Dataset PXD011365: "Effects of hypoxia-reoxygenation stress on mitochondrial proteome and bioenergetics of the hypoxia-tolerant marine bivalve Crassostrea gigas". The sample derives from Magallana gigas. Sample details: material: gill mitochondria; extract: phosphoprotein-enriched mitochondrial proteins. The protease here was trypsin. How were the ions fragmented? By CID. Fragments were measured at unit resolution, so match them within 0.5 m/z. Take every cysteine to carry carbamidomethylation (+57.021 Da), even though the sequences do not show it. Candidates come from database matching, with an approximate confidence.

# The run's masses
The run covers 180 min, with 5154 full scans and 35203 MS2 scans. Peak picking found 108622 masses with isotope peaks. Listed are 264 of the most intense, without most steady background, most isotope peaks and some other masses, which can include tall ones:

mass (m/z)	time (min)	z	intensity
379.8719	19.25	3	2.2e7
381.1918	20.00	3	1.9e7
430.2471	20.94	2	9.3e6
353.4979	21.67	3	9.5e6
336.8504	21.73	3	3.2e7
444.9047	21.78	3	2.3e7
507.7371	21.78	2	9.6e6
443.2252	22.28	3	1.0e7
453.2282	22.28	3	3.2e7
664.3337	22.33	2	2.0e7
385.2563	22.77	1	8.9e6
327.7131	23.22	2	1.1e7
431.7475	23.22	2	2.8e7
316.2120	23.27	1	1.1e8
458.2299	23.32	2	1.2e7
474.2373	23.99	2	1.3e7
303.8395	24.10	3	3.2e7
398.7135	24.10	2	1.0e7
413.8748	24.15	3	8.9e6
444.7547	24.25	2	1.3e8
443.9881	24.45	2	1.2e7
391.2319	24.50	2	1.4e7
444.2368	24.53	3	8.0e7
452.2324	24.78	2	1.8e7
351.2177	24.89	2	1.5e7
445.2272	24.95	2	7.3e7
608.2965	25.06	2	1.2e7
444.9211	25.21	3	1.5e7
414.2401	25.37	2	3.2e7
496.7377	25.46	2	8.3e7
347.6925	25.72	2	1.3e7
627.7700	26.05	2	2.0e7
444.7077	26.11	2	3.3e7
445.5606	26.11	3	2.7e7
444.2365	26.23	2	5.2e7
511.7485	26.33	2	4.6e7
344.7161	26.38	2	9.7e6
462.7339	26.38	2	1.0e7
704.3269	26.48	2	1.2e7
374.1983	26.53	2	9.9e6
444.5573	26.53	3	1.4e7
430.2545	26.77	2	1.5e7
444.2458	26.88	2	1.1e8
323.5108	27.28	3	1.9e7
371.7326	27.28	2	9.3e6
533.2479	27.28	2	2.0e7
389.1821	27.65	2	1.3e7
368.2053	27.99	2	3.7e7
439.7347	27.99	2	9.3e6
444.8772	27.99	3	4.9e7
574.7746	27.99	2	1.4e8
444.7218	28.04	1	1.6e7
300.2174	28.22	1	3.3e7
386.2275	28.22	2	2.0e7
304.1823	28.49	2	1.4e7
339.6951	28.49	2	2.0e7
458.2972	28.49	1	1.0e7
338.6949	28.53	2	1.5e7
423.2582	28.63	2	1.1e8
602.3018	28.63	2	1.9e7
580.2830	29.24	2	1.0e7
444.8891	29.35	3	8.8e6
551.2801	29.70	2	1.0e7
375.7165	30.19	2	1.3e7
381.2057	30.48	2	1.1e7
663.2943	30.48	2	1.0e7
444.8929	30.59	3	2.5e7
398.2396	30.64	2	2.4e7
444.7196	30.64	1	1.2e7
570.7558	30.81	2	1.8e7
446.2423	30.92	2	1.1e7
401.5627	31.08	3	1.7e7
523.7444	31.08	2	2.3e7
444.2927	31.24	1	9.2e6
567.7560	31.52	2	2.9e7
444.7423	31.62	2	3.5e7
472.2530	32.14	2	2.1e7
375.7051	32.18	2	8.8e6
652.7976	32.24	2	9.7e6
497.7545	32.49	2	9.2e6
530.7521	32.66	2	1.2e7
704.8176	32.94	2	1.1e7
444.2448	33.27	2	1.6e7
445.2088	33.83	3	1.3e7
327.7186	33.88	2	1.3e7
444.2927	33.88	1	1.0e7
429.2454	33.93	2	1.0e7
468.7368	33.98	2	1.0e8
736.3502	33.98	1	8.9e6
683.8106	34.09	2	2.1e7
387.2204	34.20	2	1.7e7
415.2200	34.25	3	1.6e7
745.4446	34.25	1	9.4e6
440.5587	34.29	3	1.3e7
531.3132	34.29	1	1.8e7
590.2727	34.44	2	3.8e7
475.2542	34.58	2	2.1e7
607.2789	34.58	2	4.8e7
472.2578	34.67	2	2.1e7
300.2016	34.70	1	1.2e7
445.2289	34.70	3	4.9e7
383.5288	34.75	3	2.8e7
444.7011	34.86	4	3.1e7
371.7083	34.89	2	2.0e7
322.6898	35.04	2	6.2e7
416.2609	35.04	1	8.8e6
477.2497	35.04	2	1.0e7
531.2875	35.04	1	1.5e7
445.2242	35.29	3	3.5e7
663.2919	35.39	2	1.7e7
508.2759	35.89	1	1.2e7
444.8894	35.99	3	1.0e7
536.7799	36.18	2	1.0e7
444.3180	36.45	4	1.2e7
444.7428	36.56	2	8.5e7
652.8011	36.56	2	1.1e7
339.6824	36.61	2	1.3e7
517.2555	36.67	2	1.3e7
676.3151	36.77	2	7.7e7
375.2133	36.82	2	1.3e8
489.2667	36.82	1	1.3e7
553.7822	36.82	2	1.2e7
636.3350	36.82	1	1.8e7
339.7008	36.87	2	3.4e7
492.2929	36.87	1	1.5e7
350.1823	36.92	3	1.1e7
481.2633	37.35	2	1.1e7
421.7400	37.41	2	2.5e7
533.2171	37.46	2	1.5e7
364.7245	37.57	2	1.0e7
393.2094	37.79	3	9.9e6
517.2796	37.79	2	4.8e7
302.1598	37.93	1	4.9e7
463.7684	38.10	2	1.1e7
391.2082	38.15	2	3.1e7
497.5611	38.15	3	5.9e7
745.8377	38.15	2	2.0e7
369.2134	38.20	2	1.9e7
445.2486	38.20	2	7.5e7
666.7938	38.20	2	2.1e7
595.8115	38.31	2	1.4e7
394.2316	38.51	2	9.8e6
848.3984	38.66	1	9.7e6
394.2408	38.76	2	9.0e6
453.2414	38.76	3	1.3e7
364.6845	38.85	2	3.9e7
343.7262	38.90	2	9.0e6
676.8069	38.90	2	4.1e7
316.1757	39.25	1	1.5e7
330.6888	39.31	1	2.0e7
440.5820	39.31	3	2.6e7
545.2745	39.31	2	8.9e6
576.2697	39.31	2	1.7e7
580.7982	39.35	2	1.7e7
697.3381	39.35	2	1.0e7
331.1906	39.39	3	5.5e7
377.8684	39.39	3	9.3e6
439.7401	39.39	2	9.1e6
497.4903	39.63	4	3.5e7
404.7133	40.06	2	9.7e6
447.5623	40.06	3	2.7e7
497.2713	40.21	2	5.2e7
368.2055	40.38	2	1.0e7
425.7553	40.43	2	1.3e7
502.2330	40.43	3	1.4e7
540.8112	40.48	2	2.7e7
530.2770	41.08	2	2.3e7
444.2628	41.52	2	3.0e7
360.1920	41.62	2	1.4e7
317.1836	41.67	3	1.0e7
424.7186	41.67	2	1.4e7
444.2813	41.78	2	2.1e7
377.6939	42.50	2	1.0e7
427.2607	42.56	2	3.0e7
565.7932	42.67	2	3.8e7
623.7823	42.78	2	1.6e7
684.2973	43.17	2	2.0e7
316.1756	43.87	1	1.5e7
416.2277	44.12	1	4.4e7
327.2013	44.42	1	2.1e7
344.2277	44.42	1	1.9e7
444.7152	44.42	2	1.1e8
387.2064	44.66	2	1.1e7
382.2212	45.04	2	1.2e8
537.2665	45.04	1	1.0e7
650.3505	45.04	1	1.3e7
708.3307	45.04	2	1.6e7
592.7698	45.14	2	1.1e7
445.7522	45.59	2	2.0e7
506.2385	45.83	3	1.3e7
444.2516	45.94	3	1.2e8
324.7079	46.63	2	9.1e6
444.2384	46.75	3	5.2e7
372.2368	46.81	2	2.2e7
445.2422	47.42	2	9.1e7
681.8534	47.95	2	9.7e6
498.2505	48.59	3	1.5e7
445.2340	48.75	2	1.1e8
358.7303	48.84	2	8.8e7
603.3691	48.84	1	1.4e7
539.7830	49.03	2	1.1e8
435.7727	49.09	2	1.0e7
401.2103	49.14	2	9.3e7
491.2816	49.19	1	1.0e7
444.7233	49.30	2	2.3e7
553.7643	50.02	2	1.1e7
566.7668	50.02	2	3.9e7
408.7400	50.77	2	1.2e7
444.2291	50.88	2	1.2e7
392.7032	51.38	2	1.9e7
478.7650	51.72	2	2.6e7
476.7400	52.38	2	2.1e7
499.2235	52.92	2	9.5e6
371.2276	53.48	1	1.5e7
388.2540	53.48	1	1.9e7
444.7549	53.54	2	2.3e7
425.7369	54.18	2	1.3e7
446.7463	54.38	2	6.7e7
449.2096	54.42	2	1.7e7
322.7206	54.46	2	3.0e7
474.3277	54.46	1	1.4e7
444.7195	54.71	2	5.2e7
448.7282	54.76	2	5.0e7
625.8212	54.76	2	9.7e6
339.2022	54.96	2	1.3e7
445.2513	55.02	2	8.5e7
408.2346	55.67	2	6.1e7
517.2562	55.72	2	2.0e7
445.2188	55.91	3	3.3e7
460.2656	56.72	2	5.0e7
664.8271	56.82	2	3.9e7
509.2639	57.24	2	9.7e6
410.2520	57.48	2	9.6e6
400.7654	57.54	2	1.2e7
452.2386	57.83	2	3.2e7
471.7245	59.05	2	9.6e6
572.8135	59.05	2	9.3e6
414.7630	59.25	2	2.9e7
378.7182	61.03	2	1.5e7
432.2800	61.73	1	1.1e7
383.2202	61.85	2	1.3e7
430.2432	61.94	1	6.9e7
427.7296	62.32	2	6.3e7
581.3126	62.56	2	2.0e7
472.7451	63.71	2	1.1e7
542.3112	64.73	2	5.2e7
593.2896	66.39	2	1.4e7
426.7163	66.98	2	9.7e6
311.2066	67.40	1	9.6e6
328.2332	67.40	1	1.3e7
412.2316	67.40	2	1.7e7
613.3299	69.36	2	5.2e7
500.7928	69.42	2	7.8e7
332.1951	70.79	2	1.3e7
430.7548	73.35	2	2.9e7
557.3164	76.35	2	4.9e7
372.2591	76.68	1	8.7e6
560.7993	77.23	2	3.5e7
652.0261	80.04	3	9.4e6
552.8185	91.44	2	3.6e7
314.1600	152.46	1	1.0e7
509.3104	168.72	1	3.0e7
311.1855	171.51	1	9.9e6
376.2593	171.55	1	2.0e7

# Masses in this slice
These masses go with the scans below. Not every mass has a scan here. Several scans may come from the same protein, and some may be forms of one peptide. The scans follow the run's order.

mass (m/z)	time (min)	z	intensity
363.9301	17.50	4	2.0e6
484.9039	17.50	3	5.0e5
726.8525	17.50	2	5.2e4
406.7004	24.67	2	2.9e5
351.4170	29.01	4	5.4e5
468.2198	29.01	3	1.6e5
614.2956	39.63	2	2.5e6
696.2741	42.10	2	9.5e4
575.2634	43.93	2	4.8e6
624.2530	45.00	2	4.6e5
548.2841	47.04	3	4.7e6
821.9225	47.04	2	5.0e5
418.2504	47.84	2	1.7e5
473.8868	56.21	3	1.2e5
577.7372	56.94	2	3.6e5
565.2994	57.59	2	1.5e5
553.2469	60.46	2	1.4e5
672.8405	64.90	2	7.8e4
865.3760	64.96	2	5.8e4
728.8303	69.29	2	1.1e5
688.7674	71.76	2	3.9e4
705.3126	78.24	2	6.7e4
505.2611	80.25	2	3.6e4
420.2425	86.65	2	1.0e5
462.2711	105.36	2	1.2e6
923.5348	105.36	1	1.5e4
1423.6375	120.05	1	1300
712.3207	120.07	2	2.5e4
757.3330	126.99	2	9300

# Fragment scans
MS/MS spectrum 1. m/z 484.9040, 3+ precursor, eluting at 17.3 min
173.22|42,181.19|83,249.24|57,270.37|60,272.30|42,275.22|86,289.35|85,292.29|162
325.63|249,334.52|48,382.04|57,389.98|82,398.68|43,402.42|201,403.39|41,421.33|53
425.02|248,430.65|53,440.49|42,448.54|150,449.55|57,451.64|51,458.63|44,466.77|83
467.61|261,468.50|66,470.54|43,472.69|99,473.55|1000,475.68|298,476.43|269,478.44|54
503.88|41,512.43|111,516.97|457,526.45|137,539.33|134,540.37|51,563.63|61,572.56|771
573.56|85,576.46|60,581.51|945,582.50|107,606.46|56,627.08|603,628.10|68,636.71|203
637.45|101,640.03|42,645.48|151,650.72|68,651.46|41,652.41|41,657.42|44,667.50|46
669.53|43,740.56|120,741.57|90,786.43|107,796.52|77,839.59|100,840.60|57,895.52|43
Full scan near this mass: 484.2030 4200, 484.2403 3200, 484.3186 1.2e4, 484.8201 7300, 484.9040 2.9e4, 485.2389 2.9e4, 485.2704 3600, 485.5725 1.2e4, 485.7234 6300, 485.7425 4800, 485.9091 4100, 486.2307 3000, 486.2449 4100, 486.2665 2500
Sequences that fit:
1) YQEHVEQHINR | 99%
Protein: SH3 domain-containing protein (A0A8W8NMK0, Magallana gigas)
Labelled peaks:
mz,ion
275.22,b2-NH3
289.35,y2
292.29,b2
334.52,y5^2+
389.98,y6-H2O^2+
402.42,y3
403.39,y3 13C
421.33,b3
448.54,y7^2+
516.97,y8^2+
526.45,b8^2+
539.33,y4
572.56,y9-H2O^2+
581.51,y9^2+
640.03,b10^2+
645.48,y10^2+
657.42,b5
667.50,y5
786.43,b6
796.52,y6
895.52,y7

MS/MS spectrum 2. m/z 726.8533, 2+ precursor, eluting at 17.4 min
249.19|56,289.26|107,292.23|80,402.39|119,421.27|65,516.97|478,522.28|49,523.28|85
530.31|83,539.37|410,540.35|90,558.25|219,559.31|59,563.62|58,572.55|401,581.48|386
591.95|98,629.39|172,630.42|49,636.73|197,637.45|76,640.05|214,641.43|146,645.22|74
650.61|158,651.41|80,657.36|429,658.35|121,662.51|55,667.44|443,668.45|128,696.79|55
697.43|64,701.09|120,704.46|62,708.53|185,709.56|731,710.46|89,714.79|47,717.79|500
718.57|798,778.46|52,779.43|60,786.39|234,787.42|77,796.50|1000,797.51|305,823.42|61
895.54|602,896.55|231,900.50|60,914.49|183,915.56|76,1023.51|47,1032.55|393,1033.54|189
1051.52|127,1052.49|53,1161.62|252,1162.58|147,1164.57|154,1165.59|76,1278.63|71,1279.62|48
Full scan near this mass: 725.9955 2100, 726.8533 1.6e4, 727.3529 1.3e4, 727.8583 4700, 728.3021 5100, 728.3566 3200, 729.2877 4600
Same neutral mass as scan 1, in a different charge state and at about the same time. Recurring here: that scan's y2, y3, y4, y5, y6, y7, y8^2+ and y9^2+.
Sequences that fit:
1) YQEHVEQHINR | 99%
Protein: SH3 domain-containing protein (A0A8W8NMK0, Magallana gigas)
Labelled peaks:
mz,ion
289.26,y2
292.23,b2
402.39,y3
421.27,b3
516.97,y8^2+
522.28,y4-NH3
530.31,a4
539.37,y4
558.25,b4
559.31,b4 13C
581.48,y9^2+
629.39,a5
640.05,b10^2+
657.36,b5
658.35,b5 13C
667.44,y5
668.45,y5 13C
717.79,p-H2O^2+
778.46,y6-H2O
779.43,y6-NH3
786.39,b6
787.42,b6 13C
796.50,y6
797.51,y6 13C
895.54,y7
896.55,y7 13C
914.49,b7
915.56,b7 13C
1023.51,a8
1032.55,y8
1051.52,b8
1052.49,b8 13C
1161.62,y9
1162.58,y9 13C
1164.57,b9
1165.59,b9 13C
1278.63,b10
1279.62,b10 13C

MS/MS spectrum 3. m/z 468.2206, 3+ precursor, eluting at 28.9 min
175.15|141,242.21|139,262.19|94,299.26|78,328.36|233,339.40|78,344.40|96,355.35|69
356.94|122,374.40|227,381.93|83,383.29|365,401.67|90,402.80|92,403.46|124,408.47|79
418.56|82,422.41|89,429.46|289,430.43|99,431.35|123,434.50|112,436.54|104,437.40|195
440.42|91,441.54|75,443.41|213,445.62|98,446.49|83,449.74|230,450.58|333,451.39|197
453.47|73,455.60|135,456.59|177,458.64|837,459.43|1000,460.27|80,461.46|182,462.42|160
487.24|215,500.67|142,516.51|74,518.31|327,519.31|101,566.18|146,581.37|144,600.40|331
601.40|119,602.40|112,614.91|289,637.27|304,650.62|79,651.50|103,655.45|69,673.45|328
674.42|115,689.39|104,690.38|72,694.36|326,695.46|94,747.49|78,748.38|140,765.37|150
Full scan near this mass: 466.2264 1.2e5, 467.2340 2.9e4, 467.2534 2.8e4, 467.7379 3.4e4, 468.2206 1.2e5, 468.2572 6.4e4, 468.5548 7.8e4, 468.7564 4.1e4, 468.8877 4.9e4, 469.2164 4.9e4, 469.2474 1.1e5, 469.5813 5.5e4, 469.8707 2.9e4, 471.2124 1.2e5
Sequences that fit:
1) SQRN[+0.9840]GFGHDLDR | 98%
Protein: SH3 domain-containing protein (A0A8W8NMK0, Magallana gigas)
Labelled peaks:
mz,ion
175.15,y1
356.94,y6^2+
443.41,b8^2+
458.64,y8^2+
487.24,b4
500.67,b9^2+
516.51,y9^2+
518.31,y4
519.31,y4 13C
614.91,b11^2+
655.45,y5
748.38,b7

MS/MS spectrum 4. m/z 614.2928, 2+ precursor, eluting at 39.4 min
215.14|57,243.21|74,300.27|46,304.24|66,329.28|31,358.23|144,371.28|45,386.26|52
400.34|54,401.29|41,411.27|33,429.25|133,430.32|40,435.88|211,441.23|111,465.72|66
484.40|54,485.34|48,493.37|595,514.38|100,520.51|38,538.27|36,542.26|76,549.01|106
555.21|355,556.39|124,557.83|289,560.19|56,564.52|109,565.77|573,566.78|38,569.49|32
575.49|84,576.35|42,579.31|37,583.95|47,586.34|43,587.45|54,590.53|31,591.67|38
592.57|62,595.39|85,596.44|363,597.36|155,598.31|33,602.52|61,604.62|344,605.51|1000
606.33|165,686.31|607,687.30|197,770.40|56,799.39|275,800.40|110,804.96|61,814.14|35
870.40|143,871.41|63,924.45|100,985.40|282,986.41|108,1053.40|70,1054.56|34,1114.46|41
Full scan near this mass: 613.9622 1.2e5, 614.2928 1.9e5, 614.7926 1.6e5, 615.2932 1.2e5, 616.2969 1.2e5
Sequences that fit:
1) IEDALMNHER | 99%
Protein: SH3 domain-containing protein (A0A8W8NMK0, Magallana gigas)
Labelled peaks:
mz,ion
215.14,a2
243.21,b2
304.24,y2
358.23,b3
400.34,y6^2+
411.27,b4-H2O
429.25,b4
430.32,b4 13C
435.88,y7^2+
441.23,y3
493.37,y8^2+
538.27,y4-NH3
542.26,b5
555.21,y4
556.39,y4 13C
557.83,y9^2+
605.51,p-H2O^2+
686.31,y5
687.30,y5 13C
770.40,b7-NH3
799.39,y6
800.40,y6 13C
870.40,y7
871.41,y7 13C
924.45,b8
985.40,y8
986.41,y8 13C
1053.40,b9
1054.56,b9 13C
1114.46,y9

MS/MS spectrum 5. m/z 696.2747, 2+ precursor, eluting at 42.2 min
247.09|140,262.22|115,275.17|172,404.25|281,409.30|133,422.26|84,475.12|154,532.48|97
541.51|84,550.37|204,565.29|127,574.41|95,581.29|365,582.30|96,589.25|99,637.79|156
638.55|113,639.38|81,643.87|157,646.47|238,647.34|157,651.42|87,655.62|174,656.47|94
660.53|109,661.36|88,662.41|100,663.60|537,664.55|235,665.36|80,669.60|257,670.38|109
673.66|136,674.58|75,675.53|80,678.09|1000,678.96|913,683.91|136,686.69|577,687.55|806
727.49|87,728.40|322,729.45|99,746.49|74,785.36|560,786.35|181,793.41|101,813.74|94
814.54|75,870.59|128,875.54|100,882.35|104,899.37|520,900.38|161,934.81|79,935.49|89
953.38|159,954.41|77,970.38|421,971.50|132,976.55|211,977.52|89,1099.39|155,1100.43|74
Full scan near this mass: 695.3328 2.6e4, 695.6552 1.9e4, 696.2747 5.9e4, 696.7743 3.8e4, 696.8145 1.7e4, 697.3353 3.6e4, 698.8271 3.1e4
Sequences that fit:
1) EYEANGM[+15.9949]GDFDK | 99%
Protein: SH3 domain-containing protein (A0A8W8NMK0, Magallana gigas)
Labelled peaks:
mz,ion
262.22,y2
275.17,b2-H2O
404.25,b3-H2O
409.30,y3
422.26,b3
475.12,b4-H2O
550.37,y10^2+
581.29,y5
582.30,y5 13C
589.25,b5-H2O
687.55,p-H2O^2+
728.40,y6
729.45,y6 13C
785.36,y7
786.35,y7 13C
882.35,y8-NH3
899.37,y8
900.38,y8 13C
953.38,y9-NH3
954.41,y9-NH3 13C
970.38,y9
971.50,y9 13C
1099.39,y10
1100.43,y10 13C

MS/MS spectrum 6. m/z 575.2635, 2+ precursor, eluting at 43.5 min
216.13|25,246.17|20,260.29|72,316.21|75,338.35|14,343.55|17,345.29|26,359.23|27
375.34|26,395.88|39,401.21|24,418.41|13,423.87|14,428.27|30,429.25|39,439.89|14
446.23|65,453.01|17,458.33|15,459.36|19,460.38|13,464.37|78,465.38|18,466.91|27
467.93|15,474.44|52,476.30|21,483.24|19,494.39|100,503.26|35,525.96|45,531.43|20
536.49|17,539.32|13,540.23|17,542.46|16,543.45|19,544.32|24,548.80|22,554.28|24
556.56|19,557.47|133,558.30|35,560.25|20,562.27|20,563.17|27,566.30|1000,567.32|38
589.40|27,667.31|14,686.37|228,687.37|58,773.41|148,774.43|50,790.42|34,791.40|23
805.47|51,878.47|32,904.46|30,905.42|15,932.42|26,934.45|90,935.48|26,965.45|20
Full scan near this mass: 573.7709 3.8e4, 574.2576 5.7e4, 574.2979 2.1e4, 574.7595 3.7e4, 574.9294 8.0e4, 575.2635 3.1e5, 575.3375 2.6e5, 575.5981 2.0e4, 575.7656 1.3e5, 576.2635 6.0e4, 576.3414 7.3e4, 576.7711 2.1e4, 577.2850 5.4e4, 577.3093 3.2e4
Sequences that fit:
1) SGTMSPEDGLR | 99%
Protein: SH3 domain-containing protein (A0A8W8NMK0, Magallana gigas)
Labelled peaks:
mz,ion
345.29,y3
359.23,b4-H2O
446.23,b5-H2O
494.39,y9-H2O^2+
503.26,y9^2+
566.30,p-H2O^2+
589.40,y5
686.37,y6
687.37,y6 13C
773.41,y7
774.43,y7 13C
805.47,b8
904.46,y8
905.42,y8 13C

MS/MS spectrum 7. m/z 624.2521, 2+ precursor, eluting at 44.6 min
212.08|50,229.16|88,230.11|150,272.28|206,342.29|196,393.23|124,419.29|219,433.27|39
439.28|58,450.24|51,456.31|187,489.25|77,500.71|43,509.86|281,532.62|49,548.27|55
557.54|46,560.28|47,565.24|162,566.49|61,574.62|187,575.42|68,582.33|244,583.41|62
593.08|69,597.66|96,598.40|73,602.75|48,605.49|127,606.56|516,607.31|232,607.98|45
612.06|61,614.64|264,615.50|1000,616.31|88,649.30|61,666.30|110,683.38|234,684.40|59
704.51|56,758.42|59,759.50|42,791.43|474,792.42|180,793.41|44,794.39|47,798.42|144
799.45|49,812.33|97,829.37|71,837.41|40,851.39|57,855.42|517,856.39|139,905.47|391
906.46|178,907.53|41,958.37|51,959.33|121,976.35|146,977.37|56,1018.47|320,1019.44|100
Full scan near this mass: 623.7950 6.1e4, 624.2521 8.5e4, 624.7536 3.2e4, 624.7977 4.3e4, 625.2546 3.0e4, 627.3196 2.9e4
Sequences that fit:
1) DNYGDTYM[+15.9949]PR | 99%
Protein: SH3 domain-containing protein (A0A8W8NMK0, Magallana gigas)
Labelled peaks:
mz,ion
212.08,b2-H2O
230.11,b2
272.28,y2
342.29,y5^2+
393.23,b3
419.29,y3
433.27,b4-NH3
450.24,b4
509.86,y8^2+
548.27,b5-NH3
565.24,b5
582.33,y4
583.41,y4 13C
615.50,p-H2O^2+
649.30,b6-NH3
666.30,b6
683.38,y5
684.40,y5 13C
798.42,y6
799.45,y6 13C
812.33,b7-NH3
829.37,b7
837.41,y7-H2O
855.42,y7
856.39,y7 13C
958.37,b8-H2O
959.33,b8-NH3
976.35,b8
977.37,b8 13C
1018.47,y8
1019.44,y8 13C

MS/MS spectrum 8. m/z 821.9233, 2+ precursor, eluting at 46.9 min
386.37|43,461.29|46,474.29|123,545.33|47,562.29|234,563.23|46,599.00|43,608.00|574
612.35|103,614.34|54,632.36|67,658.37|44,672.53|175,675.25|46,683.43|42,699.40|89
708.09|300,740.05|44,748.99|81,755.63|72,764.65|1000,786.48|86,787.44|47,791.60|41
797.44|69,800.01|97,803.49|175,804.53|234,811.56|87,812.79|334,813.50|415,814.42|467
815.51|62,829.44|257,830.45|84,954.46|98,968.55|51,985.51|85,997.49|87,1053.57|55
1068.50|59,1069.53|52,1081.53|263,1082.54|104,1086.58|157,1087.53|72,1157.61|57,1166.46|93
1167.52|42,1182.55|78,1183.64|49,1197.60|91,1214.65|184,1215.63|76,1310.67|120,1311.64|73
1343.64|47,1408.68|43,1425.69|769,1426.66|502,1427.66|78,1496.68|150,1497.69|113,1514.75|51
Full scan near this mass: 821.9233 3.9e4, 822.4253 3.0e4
Sequences that fit:
1) DLAEGATRPGITQDAK | 99%
Protein: SH3 domain-containing protein (A0A8W8NMK0, Magallana gigas)
Labelled peaks:
mz,ion
461.29,y4
545.33,y5-NH3
562.29,y5
563.23,y5 13C
608.00,y12^2+
672.53,y13^2+
675.25,y6
708.09,y14^2+
748.99,b15^2+
764.65,y15^2+
797.44,b8-NH3
812.79,p-H2O^2+
814.42,b8
815.51,b8 13C
829.44,y8
830.45,y8 13C
985.51,y9
1053.57,a11
1068.50,y10-H2O
1081.53,b11
1082.54,b11 13C
1086.58,y10
1087.53,y10 13C
1157.61,y11
1182.55,b12
1183.64,b12 13C
1197.60,y12-NH3
1214.65,y12
1215.63,y12 13C
1310.67,b13
1311.64,b13 13C
1343.64,y13
1408.68,b14-NH3
1425.69,b14
1426.66,b14 13C
1496.68,b15
1497.69,b15 13C

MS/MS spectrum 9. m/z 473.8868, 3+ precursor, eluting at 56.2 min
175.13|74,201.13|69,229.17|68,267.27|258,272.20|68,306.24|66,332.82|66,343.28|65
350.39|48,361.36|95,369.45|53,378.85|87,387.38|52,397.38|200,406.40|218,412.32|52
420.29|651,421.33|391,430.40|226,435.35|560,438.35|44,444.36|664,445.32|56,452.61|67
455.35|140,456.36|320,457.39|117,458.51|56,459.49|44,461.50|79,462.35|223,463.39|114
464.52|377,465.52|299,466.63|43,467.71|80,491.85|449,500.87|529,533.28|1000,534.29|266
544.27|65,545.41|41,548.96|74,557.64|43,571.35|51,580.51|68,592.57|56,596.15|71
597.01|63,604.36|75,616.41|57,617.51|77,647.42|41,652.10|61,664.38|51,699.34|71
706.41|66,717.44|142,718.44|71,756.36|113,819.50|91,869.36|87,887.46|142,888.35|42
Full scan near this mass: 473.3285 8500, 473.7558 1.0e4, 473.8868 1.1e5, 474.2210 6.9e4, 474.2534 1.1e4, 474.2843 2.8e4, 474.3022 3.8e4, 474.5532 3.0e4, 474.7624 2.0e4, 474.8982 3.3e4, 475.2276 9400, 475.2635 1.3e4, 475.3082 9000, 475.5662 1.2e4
Sequences that fit:
1) N[+0.9840]GRPTGDGMLNMR | 95%
Protein: SH3 domain-containing protein (A0A8W8NMK0, Magallana gigas)
Labelled peaks:
mz,ion
175.13,y1
267.27,y4^2+
306.24,y2
350.39,b7^2+
361.36,y6^2+
378.85,b8^2+
420.29,y3
435.35,b9-H2O^2+
444.36,b9^2+
491.85,b10-H2O^2+
500.87,b10^2+
533.28,y4
534.29,y4 13C
664.38,y5
699.34,b7
756.36,b8
869.36,b9-H2O
887.46,b9
888.35,b9 13C

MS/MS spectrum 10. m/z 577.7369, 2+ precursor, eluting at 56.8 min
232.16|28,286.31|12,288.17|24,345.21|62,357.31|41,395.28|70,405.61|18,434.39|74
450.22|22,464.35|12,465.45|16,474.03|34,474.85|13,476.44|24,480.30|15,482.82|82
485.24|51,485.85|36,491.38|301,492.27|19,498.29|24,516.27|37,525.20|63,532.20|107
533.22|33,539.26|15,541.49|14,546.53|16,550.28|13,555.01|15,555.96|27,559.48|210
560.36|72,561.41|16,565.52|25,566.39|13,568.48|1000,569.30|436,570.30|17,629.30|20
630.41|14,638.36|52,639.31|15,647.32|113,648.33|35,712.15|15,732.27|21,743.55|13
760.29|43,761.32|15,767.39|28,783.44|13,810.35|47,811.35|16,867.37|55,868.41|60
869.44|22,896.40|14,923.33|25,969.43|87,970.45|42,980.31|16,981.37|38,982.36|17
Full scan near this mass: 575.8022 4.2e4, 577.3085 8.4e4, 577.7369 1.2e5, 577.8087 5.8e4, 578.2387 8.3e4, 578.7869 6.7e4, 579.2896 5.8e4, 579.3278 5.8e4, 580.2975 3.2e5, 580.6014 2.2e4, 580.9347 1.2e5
Sequences that fit:
1) [+42.0106]-MNGYDHYGR | 99%
Protein: SH3 domain-containing protein (A0A8W8NMK0, Magallana gigas)
Labelled peaks:
mz,ion
232.16,y2
288.17,b2
345.21,b3
395.28,y3
434.39,y7^2+
491.38,y8^2+
532.20,y4
533.22,y4 13C
568.48,p-H2O^2+
629.30,y5-H2O
647.32,y5
648.33,y5 13C
732.27,a6
760.29,b6
761.32,b6 13C
810.35,y6
811.35,y6 13C
867.37,y7
923.33,b7
981.37,y8
982.36,y8 13C

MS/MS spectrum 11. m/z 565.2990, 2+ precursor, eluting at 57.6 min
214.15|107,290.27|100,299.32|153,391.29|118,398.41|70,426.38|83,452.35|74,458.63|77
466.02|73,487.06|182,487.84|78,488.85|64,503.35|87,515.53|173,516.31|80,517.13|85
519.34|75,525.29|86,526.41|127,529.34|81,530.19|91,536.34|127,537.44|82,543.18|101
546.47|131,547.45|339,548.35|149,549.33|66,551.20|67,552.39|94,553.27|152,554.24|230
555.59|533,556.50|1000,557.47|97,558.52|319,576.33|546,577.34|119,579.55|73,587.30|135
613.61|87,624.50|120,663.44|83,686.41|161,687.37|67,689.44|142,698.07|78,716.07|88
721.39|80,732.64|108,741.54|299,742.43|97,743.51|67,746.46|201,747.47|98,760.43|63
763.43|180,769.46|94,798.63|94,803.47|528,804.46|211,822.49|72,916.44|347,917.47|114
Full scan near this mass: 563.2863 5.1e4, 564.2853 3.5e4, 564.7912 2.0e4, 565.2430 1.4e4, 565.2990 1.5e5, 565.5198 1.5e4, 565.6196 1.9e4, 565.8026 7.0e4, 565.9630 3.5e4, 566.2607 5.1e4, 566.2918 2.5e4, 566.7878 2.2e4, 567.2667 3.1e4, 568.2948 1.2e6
Sequences that fit:
1) VGGLGGLGQTN[+0.9840]R | 98%
Protein: SH3 domain-containing protein (A0A8W8NMK0, Magallana gigas)
Labelled peaks:
mz,ion
214.15,b3
290.27,y2
299.32,a4
391.29,y3
519.34,y4
526.41,a7
536.34,b7-H2O
556.50,p-H2O^2+
576.33,y5
577.34,y5 13C
689.44,y6
721.39,b9-H2O
746.46,y7
747.47,y7 13C
803.47,y8
804.46,y8 13C
822.49,b10-H2O
916.44,y9
917.47,y9 13C

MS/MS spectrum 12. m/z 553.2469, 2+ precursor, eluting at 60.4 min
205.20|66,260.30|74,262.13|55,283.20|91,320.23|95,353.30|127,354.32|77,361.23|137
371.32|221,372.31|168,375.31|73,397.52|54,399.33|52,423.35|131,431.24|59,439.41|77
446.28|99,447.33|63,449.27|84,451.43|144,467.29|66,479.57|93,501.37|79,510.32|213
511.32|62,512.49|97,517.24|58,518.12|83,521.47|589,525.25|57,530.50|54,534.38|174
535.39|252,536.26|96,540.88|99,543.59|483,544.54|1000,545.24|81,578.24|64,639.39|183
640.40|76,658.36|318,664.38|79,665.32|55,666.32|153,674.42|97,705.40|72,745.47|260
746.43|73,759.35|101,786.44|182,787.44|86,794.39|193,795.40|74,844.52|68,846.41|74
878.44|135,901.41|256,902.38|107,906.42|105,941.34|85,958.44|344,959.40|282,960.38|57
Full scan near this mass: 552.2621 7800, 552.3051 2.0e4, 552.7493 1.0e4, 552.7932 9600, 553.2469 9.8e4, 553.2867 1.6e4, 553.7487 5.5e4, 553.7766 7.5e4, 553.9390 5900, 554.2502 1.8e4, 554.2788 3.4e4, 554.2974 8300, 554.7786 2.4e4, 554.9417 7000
Sequences that fit:
1) FGDM[+15.9949]ESYLK | 99%
Protein: SH3 domain-containing protein (A0A8W8NMK0, Magallana gigas)
Labelled peaks:
mz,ion
205.20,b2
260.30,y2
320.23,b3 or y5^2+
423.35,y3
449.27,b4-H2O
451.43,y7^2+
467.29,b4
510.32,y4
511.32,y4 13C
544.54,p-H2O^2+
578.24,b5-H2O
639.39,y5
640.40,y5 13C
786.44,y6
787.44,y6 13C
846.41,b7
901.41,y7
902.38,y7 13C
941.34,b8-H2O or y8-NH3
958.44,y8

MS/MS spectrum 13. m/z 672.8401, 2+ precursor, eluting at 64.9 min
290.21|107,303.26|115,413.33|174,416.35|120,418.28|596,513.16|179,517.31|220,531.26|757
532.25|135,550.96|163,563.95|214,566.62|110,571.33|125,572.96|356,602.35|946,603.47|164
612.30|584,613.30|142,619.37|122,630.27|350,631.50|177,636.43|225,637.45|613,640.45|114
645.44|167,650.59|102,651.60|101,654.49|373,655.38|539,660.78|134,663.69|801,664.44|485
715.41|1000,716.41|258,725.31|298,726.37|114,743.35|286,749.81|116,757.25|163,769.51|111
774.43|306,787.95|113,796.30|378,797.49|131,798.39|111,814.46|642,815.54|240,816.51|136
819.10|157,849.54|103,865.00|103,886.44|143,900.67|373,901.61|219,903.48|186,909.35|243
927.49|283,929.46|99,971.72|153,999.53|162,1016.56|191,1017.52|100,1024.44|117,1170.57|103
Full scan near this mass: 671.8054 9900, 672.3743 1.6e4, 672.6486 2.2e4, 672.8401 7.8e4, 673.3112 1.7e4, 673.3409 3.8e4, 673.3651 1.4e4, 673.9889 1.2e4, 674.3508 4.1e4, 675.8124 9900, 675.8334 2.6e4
Sequences that fit:
1) EDTGQVLAIQDR | 99%
Protein: Nucleoside diphosphate-linked moiety X motif 6 (A0A8W8LM79, Magallana gigas)
Labelled peaks:
mz,ion
290.21,y2
418.28,y3
513.16,b5-H2O
531.26,y4
532.25,y4 13C
550.96,y10^2+
602.35,y5
603.47,y5 13C
612.30,b6-H2O
630.27,b6
663.69,p-H2O^2+
715.41,y6
716.41,y6 13C
725.31,b7-H2O
743.35,b7
814.46,y7
815.54,y7 13C
927.49,b9
999.53,y9
1170.57,b11

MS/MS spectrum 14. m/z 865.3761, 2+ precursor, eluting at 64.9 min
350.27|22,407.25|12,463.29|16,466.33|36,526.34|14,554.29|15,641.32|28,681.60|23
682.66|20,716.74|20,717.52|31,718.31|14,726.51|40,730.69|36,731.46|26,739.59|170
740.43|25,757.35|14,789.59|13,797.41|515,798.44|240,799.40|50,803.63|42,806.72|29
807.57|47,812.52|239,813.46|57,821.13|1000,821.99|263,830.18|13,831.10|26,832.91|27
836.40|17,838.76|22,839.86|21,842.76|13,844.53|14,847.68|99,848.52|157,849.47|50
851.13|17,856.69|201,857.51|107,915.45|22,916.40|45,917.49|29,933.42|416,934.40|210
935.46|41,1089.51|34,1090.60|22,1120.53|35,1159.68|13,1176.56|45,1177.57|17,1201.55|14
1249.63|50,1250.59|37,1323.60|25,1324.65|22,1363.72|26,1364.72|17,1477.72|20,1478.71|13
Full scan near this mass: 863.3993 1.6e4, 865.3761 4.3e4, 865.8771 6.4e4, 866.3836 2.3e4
Sequences that fit:
1) YDQFSRPPEENNYA | 99%
Protein: SH3 domain-containing protein (A0A8W8NMK0, Magallana gigas)
Labelled peaks:
mz,ion
350.27,y3-NH3
554.29,b4
641.32,b5
726.51,y12^2+
739.59,b12^2+
797.41,b6
798.44,b6 13C
821.13,b13^2+
856.69,p-H2O^2+
915.45,y8-H2O
916.40,y8-NH3
917.49,y8-NH3 13C
933.42,y8
934.40,y8 13C
1089.51,y9
1090.60,y9 13C
1120.53,b9
1176.56,y10
1177.57,y10 13C
1249.63,b10
1250.59,b10 13C
1323.60,y11
1324.65,y11 13C
1363.72,b11
1364.72,b11 13C
1477.72,b12
1478.71,b12 13C

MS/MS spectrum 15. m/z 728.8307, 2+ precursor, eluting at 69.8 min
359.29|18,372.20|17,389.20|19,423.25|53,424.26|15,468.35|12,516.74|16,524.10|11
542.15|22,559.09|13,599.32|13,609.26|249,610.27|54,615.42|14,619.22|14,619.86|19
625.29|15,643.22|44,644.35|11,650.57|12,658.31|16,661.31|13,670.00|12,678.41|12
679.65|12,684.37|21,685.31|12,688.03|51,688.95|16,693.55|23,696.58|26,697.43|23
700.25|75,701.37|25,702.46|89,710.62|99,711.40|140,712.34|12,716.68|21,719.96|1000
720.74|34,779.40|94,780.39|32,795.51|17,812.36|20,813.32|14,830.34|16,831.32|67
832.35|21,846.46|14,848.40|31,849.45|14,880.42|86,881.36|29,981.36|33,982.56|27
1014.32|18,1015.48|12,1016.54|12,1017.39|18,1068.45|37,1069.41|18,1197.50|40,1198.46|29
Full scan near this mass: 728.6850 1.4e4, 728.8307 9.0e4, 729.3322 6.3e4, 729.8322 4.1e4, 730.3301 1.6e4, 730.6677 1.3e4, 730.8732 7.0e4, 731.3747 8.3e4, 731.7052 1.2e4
Sequences that fit:
1) QMESTTGIWTM[+15.9949]R | 99%
Protein: SH3 domain-containing protein (A0A8W8NMK0, Magallana gigas)
Labelled peaks:
mz,ion
423.25,y3
424.26,y3 13C
609.26,y4
610.27,y4 13C
719.96,p-H2O^2+
779.40,y6
780.39,y6 13C
831.32,b8-NH3
832.35,b8-NH3 13C
848.40,b8
849.45,b8 13C
880.42,y7
881.36,y7 13C
981.36,y8
1068.45,y9
1069.41,y9 13C
1197.50,y10
1198.46,y10 13C

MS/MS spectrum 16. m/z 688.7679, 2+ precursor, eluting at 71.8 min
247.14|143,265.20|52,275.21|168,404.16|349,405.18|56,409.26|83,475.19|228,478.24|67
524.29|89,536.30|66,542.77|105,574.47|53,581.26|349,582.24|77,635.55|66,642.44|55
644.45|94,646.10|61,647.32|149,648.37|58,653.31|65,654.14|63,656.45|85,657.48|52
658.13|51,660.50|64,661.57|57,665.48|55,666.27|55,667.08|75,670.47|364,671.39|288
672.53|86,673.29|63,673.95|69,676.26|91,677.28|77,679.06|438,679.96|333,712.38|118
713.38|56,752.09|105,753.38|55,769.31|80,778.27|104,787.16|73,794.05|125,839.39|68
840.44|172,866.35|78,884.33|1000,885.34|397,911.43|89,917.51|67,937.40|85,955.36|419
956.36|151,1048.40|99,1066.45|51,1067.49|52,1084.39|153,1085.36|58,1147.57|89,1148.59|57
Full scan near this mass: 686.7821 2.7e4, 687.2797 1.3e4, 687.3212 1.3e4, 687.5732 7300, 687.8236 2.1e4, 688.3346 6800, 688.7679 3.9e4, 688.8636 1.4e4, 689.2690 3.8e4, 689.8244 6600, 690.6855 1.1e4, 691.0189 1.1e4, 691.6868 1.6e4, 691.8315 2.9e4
Relative to scan 5, the neutral mass is about 15.01 Da lighter. Shared peaks include scan 5's y3 and y5. Moved by the same mass, divided by the ion's charge: scan 5's y8 to 884.33, y9 to 955.36, y10 to 1084.39, y10^2+ to 542.77.
Sequences that fit:
1) EYEAN[+0.9840]GMGDFDK | 98%
Protein: SH3 domain-containing protein (A0A8W8NMK0, Magallana gigas)
Labelled peaks:
mz,ion
265.20,a2
275.21,b2-H2O
404.16,b3-H2O
405.18,b3-H2O 13C
409.26,y3
475.19,b4-H2O
478.24,y9^2+
524.29,y4
542.77,y10^2+
581.26,y5
582.24,y5 13C
647.32,b6-H2O
648.37,b6-H2O 13C
712.38,y6
713.38,y6 13C
769.31,y7
778.27,b7-H2O
866.35,y8-H2O
884.33,y8
885.34,y8 13C
937.40,y9-H2O
955.36,y9
956.36,y9 13C
1066.45,y10-H2O
1067.49,y10-NH3
1084.39,y10
1085.36,y10 13C

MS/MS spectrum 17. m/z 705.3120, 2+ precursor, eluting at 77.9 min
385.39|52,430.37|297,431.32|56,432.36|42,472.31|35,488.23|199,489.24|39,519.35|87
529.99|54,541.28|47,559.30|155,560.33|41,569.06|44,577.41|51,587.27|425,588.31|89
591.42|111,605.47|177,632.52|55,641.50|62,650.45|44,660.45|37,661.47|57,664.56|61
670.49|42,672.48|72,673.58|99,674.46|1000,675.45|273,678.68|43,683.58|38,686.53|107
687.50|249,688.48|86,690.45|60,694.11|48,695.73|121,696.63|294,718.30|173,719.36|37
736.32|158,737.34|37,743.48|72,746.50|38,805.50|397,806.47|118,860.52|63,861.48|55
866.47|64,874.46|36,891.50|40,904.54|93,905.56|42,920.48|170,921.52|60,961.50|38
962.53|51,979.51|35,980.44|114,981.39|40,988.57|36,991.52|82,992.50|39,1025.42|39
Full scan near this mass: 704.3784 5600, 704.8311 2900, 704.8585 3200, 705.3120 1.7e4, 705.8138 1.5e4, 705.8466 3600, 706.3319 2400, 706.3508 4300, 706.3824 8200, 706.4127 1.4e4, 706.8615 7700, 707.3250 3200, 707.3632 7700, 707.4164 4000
Sequences that fit:
1) EGGDM[+15.9949]VMPFPSAR | 90%
Protein: SH3 domain-containing protein (A0A8W8NMK0, Magallana gigas)
Labelled peaks:
mz,ion
430.37,y4
431.32,y4 13C
488.23,b5-H2O
559.30,y5-H2O
577.41,y5
587.27,b6-H2O
588.31,b6-H2O 13C
674.46,y6
675.45,y6 13C
696.63,p-H2O^2+
718.30,b7-H2O
719.36,b7-H2O 13C
736.32,b7
737.34,b7 13C
805.50,y7
806.47,y7 13C
904.54,y8
905.56,y8 13C
962.53,b9-H2O
980.44,b9
981.39,b9 13C

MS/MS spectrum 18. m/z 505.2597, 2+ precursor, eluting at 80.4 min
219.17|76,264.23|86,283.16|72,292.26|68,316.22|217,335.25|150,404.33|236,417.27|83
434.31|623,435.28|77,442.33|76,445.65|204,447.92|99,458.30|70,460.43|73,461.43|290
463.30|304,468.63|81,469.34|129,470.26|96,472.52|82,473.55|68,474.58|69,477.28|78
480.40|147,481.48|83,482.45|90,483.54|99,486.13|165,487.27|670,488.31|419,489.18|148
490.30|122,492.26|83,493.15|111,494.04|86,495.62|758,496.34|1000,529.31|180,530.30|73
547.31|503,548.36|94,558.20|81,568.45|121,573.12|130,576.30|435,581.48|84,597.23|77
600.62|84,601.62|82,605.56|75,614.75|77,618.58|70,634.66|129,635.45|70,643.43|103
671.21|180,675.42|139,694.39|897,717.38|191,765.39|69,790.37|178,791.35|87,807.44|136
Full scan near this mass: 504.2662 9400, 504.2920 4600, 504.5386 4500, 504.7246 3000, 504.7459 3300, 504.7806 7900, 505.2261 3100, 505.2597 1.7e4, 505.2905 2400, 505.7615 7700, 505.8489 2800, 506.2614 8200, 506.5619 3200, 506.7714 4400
Sequences that fit:
1) SDIFIVCR | 99%
Protein: a variant or close relative of Nucleoside diphosphate-linked moiety X motif 6 (A0A8W8LM79, Magallana gigas)
Labelled peaks:
mz,ion
316.22,b3
335.25,y2
404.33,y6^2+
417.27,y3-NH3
434.31,y3
463.30,b4
496.34,p-H2O^2+
547.31,y4
548.36,y4 13C
576.30,b5
675.42,b6
694.39,y5
807.44,y6

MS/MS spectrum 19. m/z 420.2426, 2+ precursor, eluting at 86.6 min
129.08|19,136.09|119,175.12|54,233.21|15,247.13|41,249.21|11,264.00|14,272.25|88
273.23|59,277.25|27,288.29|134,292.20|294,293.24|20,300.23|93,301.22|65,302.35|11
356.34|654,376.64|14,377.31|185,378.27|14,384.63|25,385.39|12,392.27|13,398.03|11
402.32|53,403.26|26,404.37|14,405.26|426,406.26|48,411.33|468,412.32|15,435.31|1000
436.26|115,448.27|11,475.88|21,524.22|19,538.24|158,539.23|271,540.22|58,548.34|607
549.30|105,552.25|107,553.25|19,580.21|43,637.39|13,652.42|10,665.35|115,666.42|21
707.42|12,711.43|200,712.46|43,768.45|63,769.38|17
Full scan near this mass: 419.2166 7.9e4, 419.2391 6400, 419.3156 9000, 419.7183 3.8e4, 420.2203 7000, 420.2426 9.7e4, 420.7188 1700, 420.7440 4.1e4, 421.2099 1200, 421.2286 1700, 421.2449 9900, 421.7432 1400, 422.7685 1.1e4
Sequences that fit:
1) AGYLFLR | 99%
Protein: DCC-interacting protein 13-alpha (A0A8W8M171, Magallana gigas)
Labelled peaks:
mz,ion
136.09,imm Y
175.12,y1
288.29,y2
292.20,b3
356.34,y5^2+
405.26,b4
406.26,b4 13C
411.33,p-H2O^2+
435.31,y3
436.26,y3 13C
548.34,y4
549.30,y4 13C
552.25,b5
553.25,b5 13C
665.35,b6
666.42,b6 13C
711.43,y5
712.46,y5 13C
768.45,y6
769.38,y6 13C

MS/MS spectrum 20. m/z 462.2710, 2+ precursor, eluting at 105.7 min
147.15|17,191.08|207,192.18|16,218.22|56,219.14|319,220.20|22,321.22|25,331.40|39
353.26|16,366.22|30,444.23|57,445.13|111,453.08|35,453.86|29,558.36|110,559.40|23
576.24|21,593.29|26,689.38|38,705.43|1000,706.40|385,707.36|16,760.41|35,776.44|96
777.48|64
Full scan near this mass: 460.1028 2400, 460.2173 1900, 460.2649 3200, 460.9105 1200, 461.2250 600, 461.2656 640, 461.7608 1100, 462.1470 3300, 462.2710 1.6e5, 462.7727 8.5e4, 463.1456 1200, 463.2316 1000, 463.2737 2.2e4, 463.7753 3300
Sequences that fit:
1) FAFNLLAK | 99%
Protein: SH3 domain-containing protein (A0A8W8NMK0, Magallana gigas)
Labelled peaks:
mz,ion
147.15,y1
191.08,a2
218.22,y2
219.14,b2
331.40,y3
366.22,b3
444.23,y4
558.36,y5
559.40,y5 13C
576.24,b5-NH3
593.29,b5
689.38,b6-NH3
705.43,y6
760.41,b7-NH3
776.44,y7
777.48,b7

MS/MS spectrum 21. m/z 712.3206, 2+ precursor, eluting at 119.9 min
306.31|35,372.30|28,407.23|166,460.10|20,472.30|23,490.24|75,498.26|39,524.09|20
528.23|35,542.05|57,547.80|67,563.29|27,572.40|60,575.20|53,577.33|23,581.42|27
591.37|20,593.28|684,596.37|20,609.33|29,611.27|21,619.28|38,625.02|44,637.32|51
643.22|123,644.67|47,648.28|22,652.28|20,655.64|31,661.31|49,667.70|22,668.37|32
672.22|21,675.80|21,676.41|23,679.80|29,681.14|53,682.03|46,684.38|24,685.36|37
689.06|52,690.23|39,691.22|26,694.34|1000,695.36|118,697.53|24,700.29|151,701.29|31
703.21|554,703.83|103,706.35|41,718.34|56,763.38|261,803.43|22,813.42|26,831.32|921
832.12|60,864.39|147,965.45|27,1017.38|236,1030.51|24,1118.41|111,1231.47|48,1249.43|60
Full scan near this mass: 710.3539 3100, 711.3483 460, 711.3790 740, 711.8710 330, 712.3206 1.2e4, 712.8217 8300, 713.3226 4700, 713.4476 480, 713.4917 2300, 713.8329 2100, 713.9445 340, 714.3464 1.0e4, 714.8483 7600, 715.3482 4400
Sequences that fit:
1) [-17.0265]-QMESTTGIWTMR | 99%
Protein: SH3 domain-containing protein (A0A8W8NMK0, Magallana gigas)
Labelled peaks:
mz,ion
407.23,y3
575.20,y4-H2O
591.37,y10^2+
593.28,y4
643.22,b6-H2O
661.31,b6
700.29,b7-H2O
703.21,p-H2O^2+
706.35,y5
718.34,b7
763.38,y6
813.42,b8-H2O
831.32,b8
832.12,b8 13C
864.39,y7
965.45,y8
1017.38,b9
1118.41,b10
1231.47,b11-H2O
1249.43,b11

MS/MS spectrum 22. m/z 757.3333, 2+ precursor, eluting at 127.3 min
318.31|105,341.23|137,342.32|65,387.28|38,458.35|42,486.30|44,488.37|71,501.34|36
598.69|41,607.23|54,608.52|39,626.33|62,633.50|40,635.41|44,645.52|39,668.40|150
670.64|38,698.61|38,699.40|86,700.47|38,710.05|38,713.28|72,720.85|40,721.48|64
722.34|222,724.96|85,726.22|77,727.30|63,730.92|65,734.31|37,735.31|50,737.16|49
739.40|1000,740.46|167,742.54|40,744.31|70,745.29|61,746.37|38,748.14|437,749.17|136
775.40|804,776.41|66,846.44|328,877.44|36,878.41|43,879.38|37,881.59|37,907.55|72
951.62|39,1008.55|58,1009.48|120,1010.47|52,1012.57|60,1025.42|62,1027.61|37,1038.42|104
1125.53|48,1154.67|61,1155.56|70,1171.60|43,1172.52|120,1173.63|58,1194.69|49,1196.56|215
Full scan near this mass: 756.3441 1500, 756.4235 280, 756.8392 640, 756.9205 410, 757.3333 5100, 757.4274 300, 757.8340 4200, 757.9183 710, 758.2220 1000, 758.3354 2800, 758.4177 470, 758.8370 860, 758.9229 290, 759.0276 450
Sequences that fit:
1) FYNGWAPAMSAPAM | 90%
Protein: SH3 domain-containing protein (A0A8W8NMK0, Magallana gigas)
Labelled peaks:
mz,ion
318.31,y3
458.35,y5-H2O
607.23,y6
668.40,b5
721.48,b6-H2O
722.34,b6-NH3
739.40,b6
740.46,b6 13C
748.14,p-H2O^2+
775.40,y8
776.41,y8 13C
846.44,y9
907.55,b8
1038.42,b9
1125.53,b10
1196.56,b11

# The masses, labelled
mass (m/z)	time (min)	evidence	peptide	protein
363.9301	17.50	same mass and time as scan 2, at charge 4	YQEHVEQHINR	SH3 domain-containing protein (A0A8W8NMK0)
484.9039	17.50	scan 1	YQEHVEQHINR	SH3 domain-containing protein (A0A8W8NMK0)
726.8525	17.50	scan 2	YQEHVEQHINR	SH3 domain-containing protein (A0A8W8NMK0)
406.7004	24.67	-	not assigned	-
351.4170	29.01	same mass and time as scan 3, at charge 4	SQRN[+0.9840]GFGHDLDR	SH3 domain-containing protein (A0A8W8NMK0)
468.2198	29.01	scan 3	SQRN[+0.9840]GFGHDLDR	SH3 domain-containing protein (A0A8W8NMK0)
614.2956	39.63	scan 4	IEDALMNHER	SH3 domain-containing protein (A0A8W8NMK0)
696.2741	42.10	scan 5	EYEANGM[+15.9949]GDFDK	SH3 domain-containing protein (A0A8W8NMK0)
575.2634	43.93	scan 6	SGTMSPEDGLR	SH3 domain-containing protein (A0A8W8NMK0)
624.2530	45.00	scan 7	DNYGDTYM[+15.9949]PR	SH3 domain-containing protein (A0A8W8NMK0)
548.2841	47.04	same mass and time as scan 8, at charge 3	DLAEGATRPGITQDAK	SH3 domain-containing protein (A0A8W8NMK0)
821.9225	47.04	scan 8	DLAEGATRPGITQDAK	SH3 domain-containing protein (A0A8W8NMK0)
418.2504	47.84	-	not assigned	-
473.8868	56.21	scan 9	N[+0.9840]GRPTGDGMLNMR	SH3 domain-containing protein (A0A8W8NMK0)
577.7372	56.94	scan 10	[+42.0106]-MNGYDHYGR	SH3 domain-containing protein (A0A8W8NMK0)
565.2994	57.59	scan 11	VGGLGGLGQTN[+0.9840]R	SH3 domain-containing protein (A0A8W8NMK0)
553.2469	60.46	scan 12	FGDM[+15.9949]ESYLK	SH3 domain-containing protein (A0A8W8NMK0)
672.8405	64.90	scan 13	EDTGQVLAIQDR	Nucleoside diphosphate-linked moiety X motif 6 (A0A8W8LM79)
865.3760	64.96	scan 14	YDQFSRPPEENNYA	SH3 domain-containing protein (A0A8W8NMK0)
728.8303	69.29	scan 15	QMESTTGIWTM[+15.9949]R	SH3 domain-containing protein (A0A8W8NMK0)
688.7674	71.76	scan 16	EYEAN[+0.9840]GMGDFDK	SH3 domain-containing protein (A0A8W8NMK0)
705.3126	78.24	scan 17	EGGDM[+15.9949]VMPFPSAR	SH3 domain-containing protein (A0A8W8NMK0)
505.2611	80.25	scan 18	SDIFIVCR	a variant or close relative of Nucleoside diphosphate-linked moiety X motif 6 (A0A8W8LM79)
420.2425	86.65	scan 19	AGYLFLR	DCC-interacting protein 13-alpha (A0A8W8M171)
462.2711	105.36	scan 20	FAFNLLAK	SH3 domain-containing protein (A0A8W8NMK0)
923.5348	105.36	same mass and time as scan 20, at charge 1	FAFNLLAK	SH3 domain-containing protein (A0A8W8NMK0)
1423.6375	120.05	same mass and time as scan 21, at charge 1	[-17.0265]-QMESTTGIWTMR	SH3 domain-containing protein (A0A8W8NMK0)
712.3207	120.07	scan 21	[-17.0265]-QMESTTGIWTMR	SH3 domain-containing protein (A0A8W8NMK0)
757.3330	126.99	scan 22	FYNGWAPAMSAPAM	SH3 domain-containing protein (A0A8W8NMK0)

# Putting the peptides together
- Scans 1, 2, 3, 4, 5, 6, 7, 8, 9, 10, 11, 12, 14, 15, 16, 17, 20, 21 and 22: 16 peptides of SH3 domain-containing protein (A0A8W8NMK0, Magallana gigas). These scans cover residues 1-9, 36-47, 77-87, 91-102, 240-248, 286-297, 358-370, 388-395, 432-447, 474-497, 514-523, 537-549, 562-575, 599-609 and 694-705 of its 1032 residues.
- Scans 13 and 18: 2 peptides of Nucleoside diphosphate-linked moiety X motif 6 (A0A8W8LM79, Magallana gigas) or of its close relatives.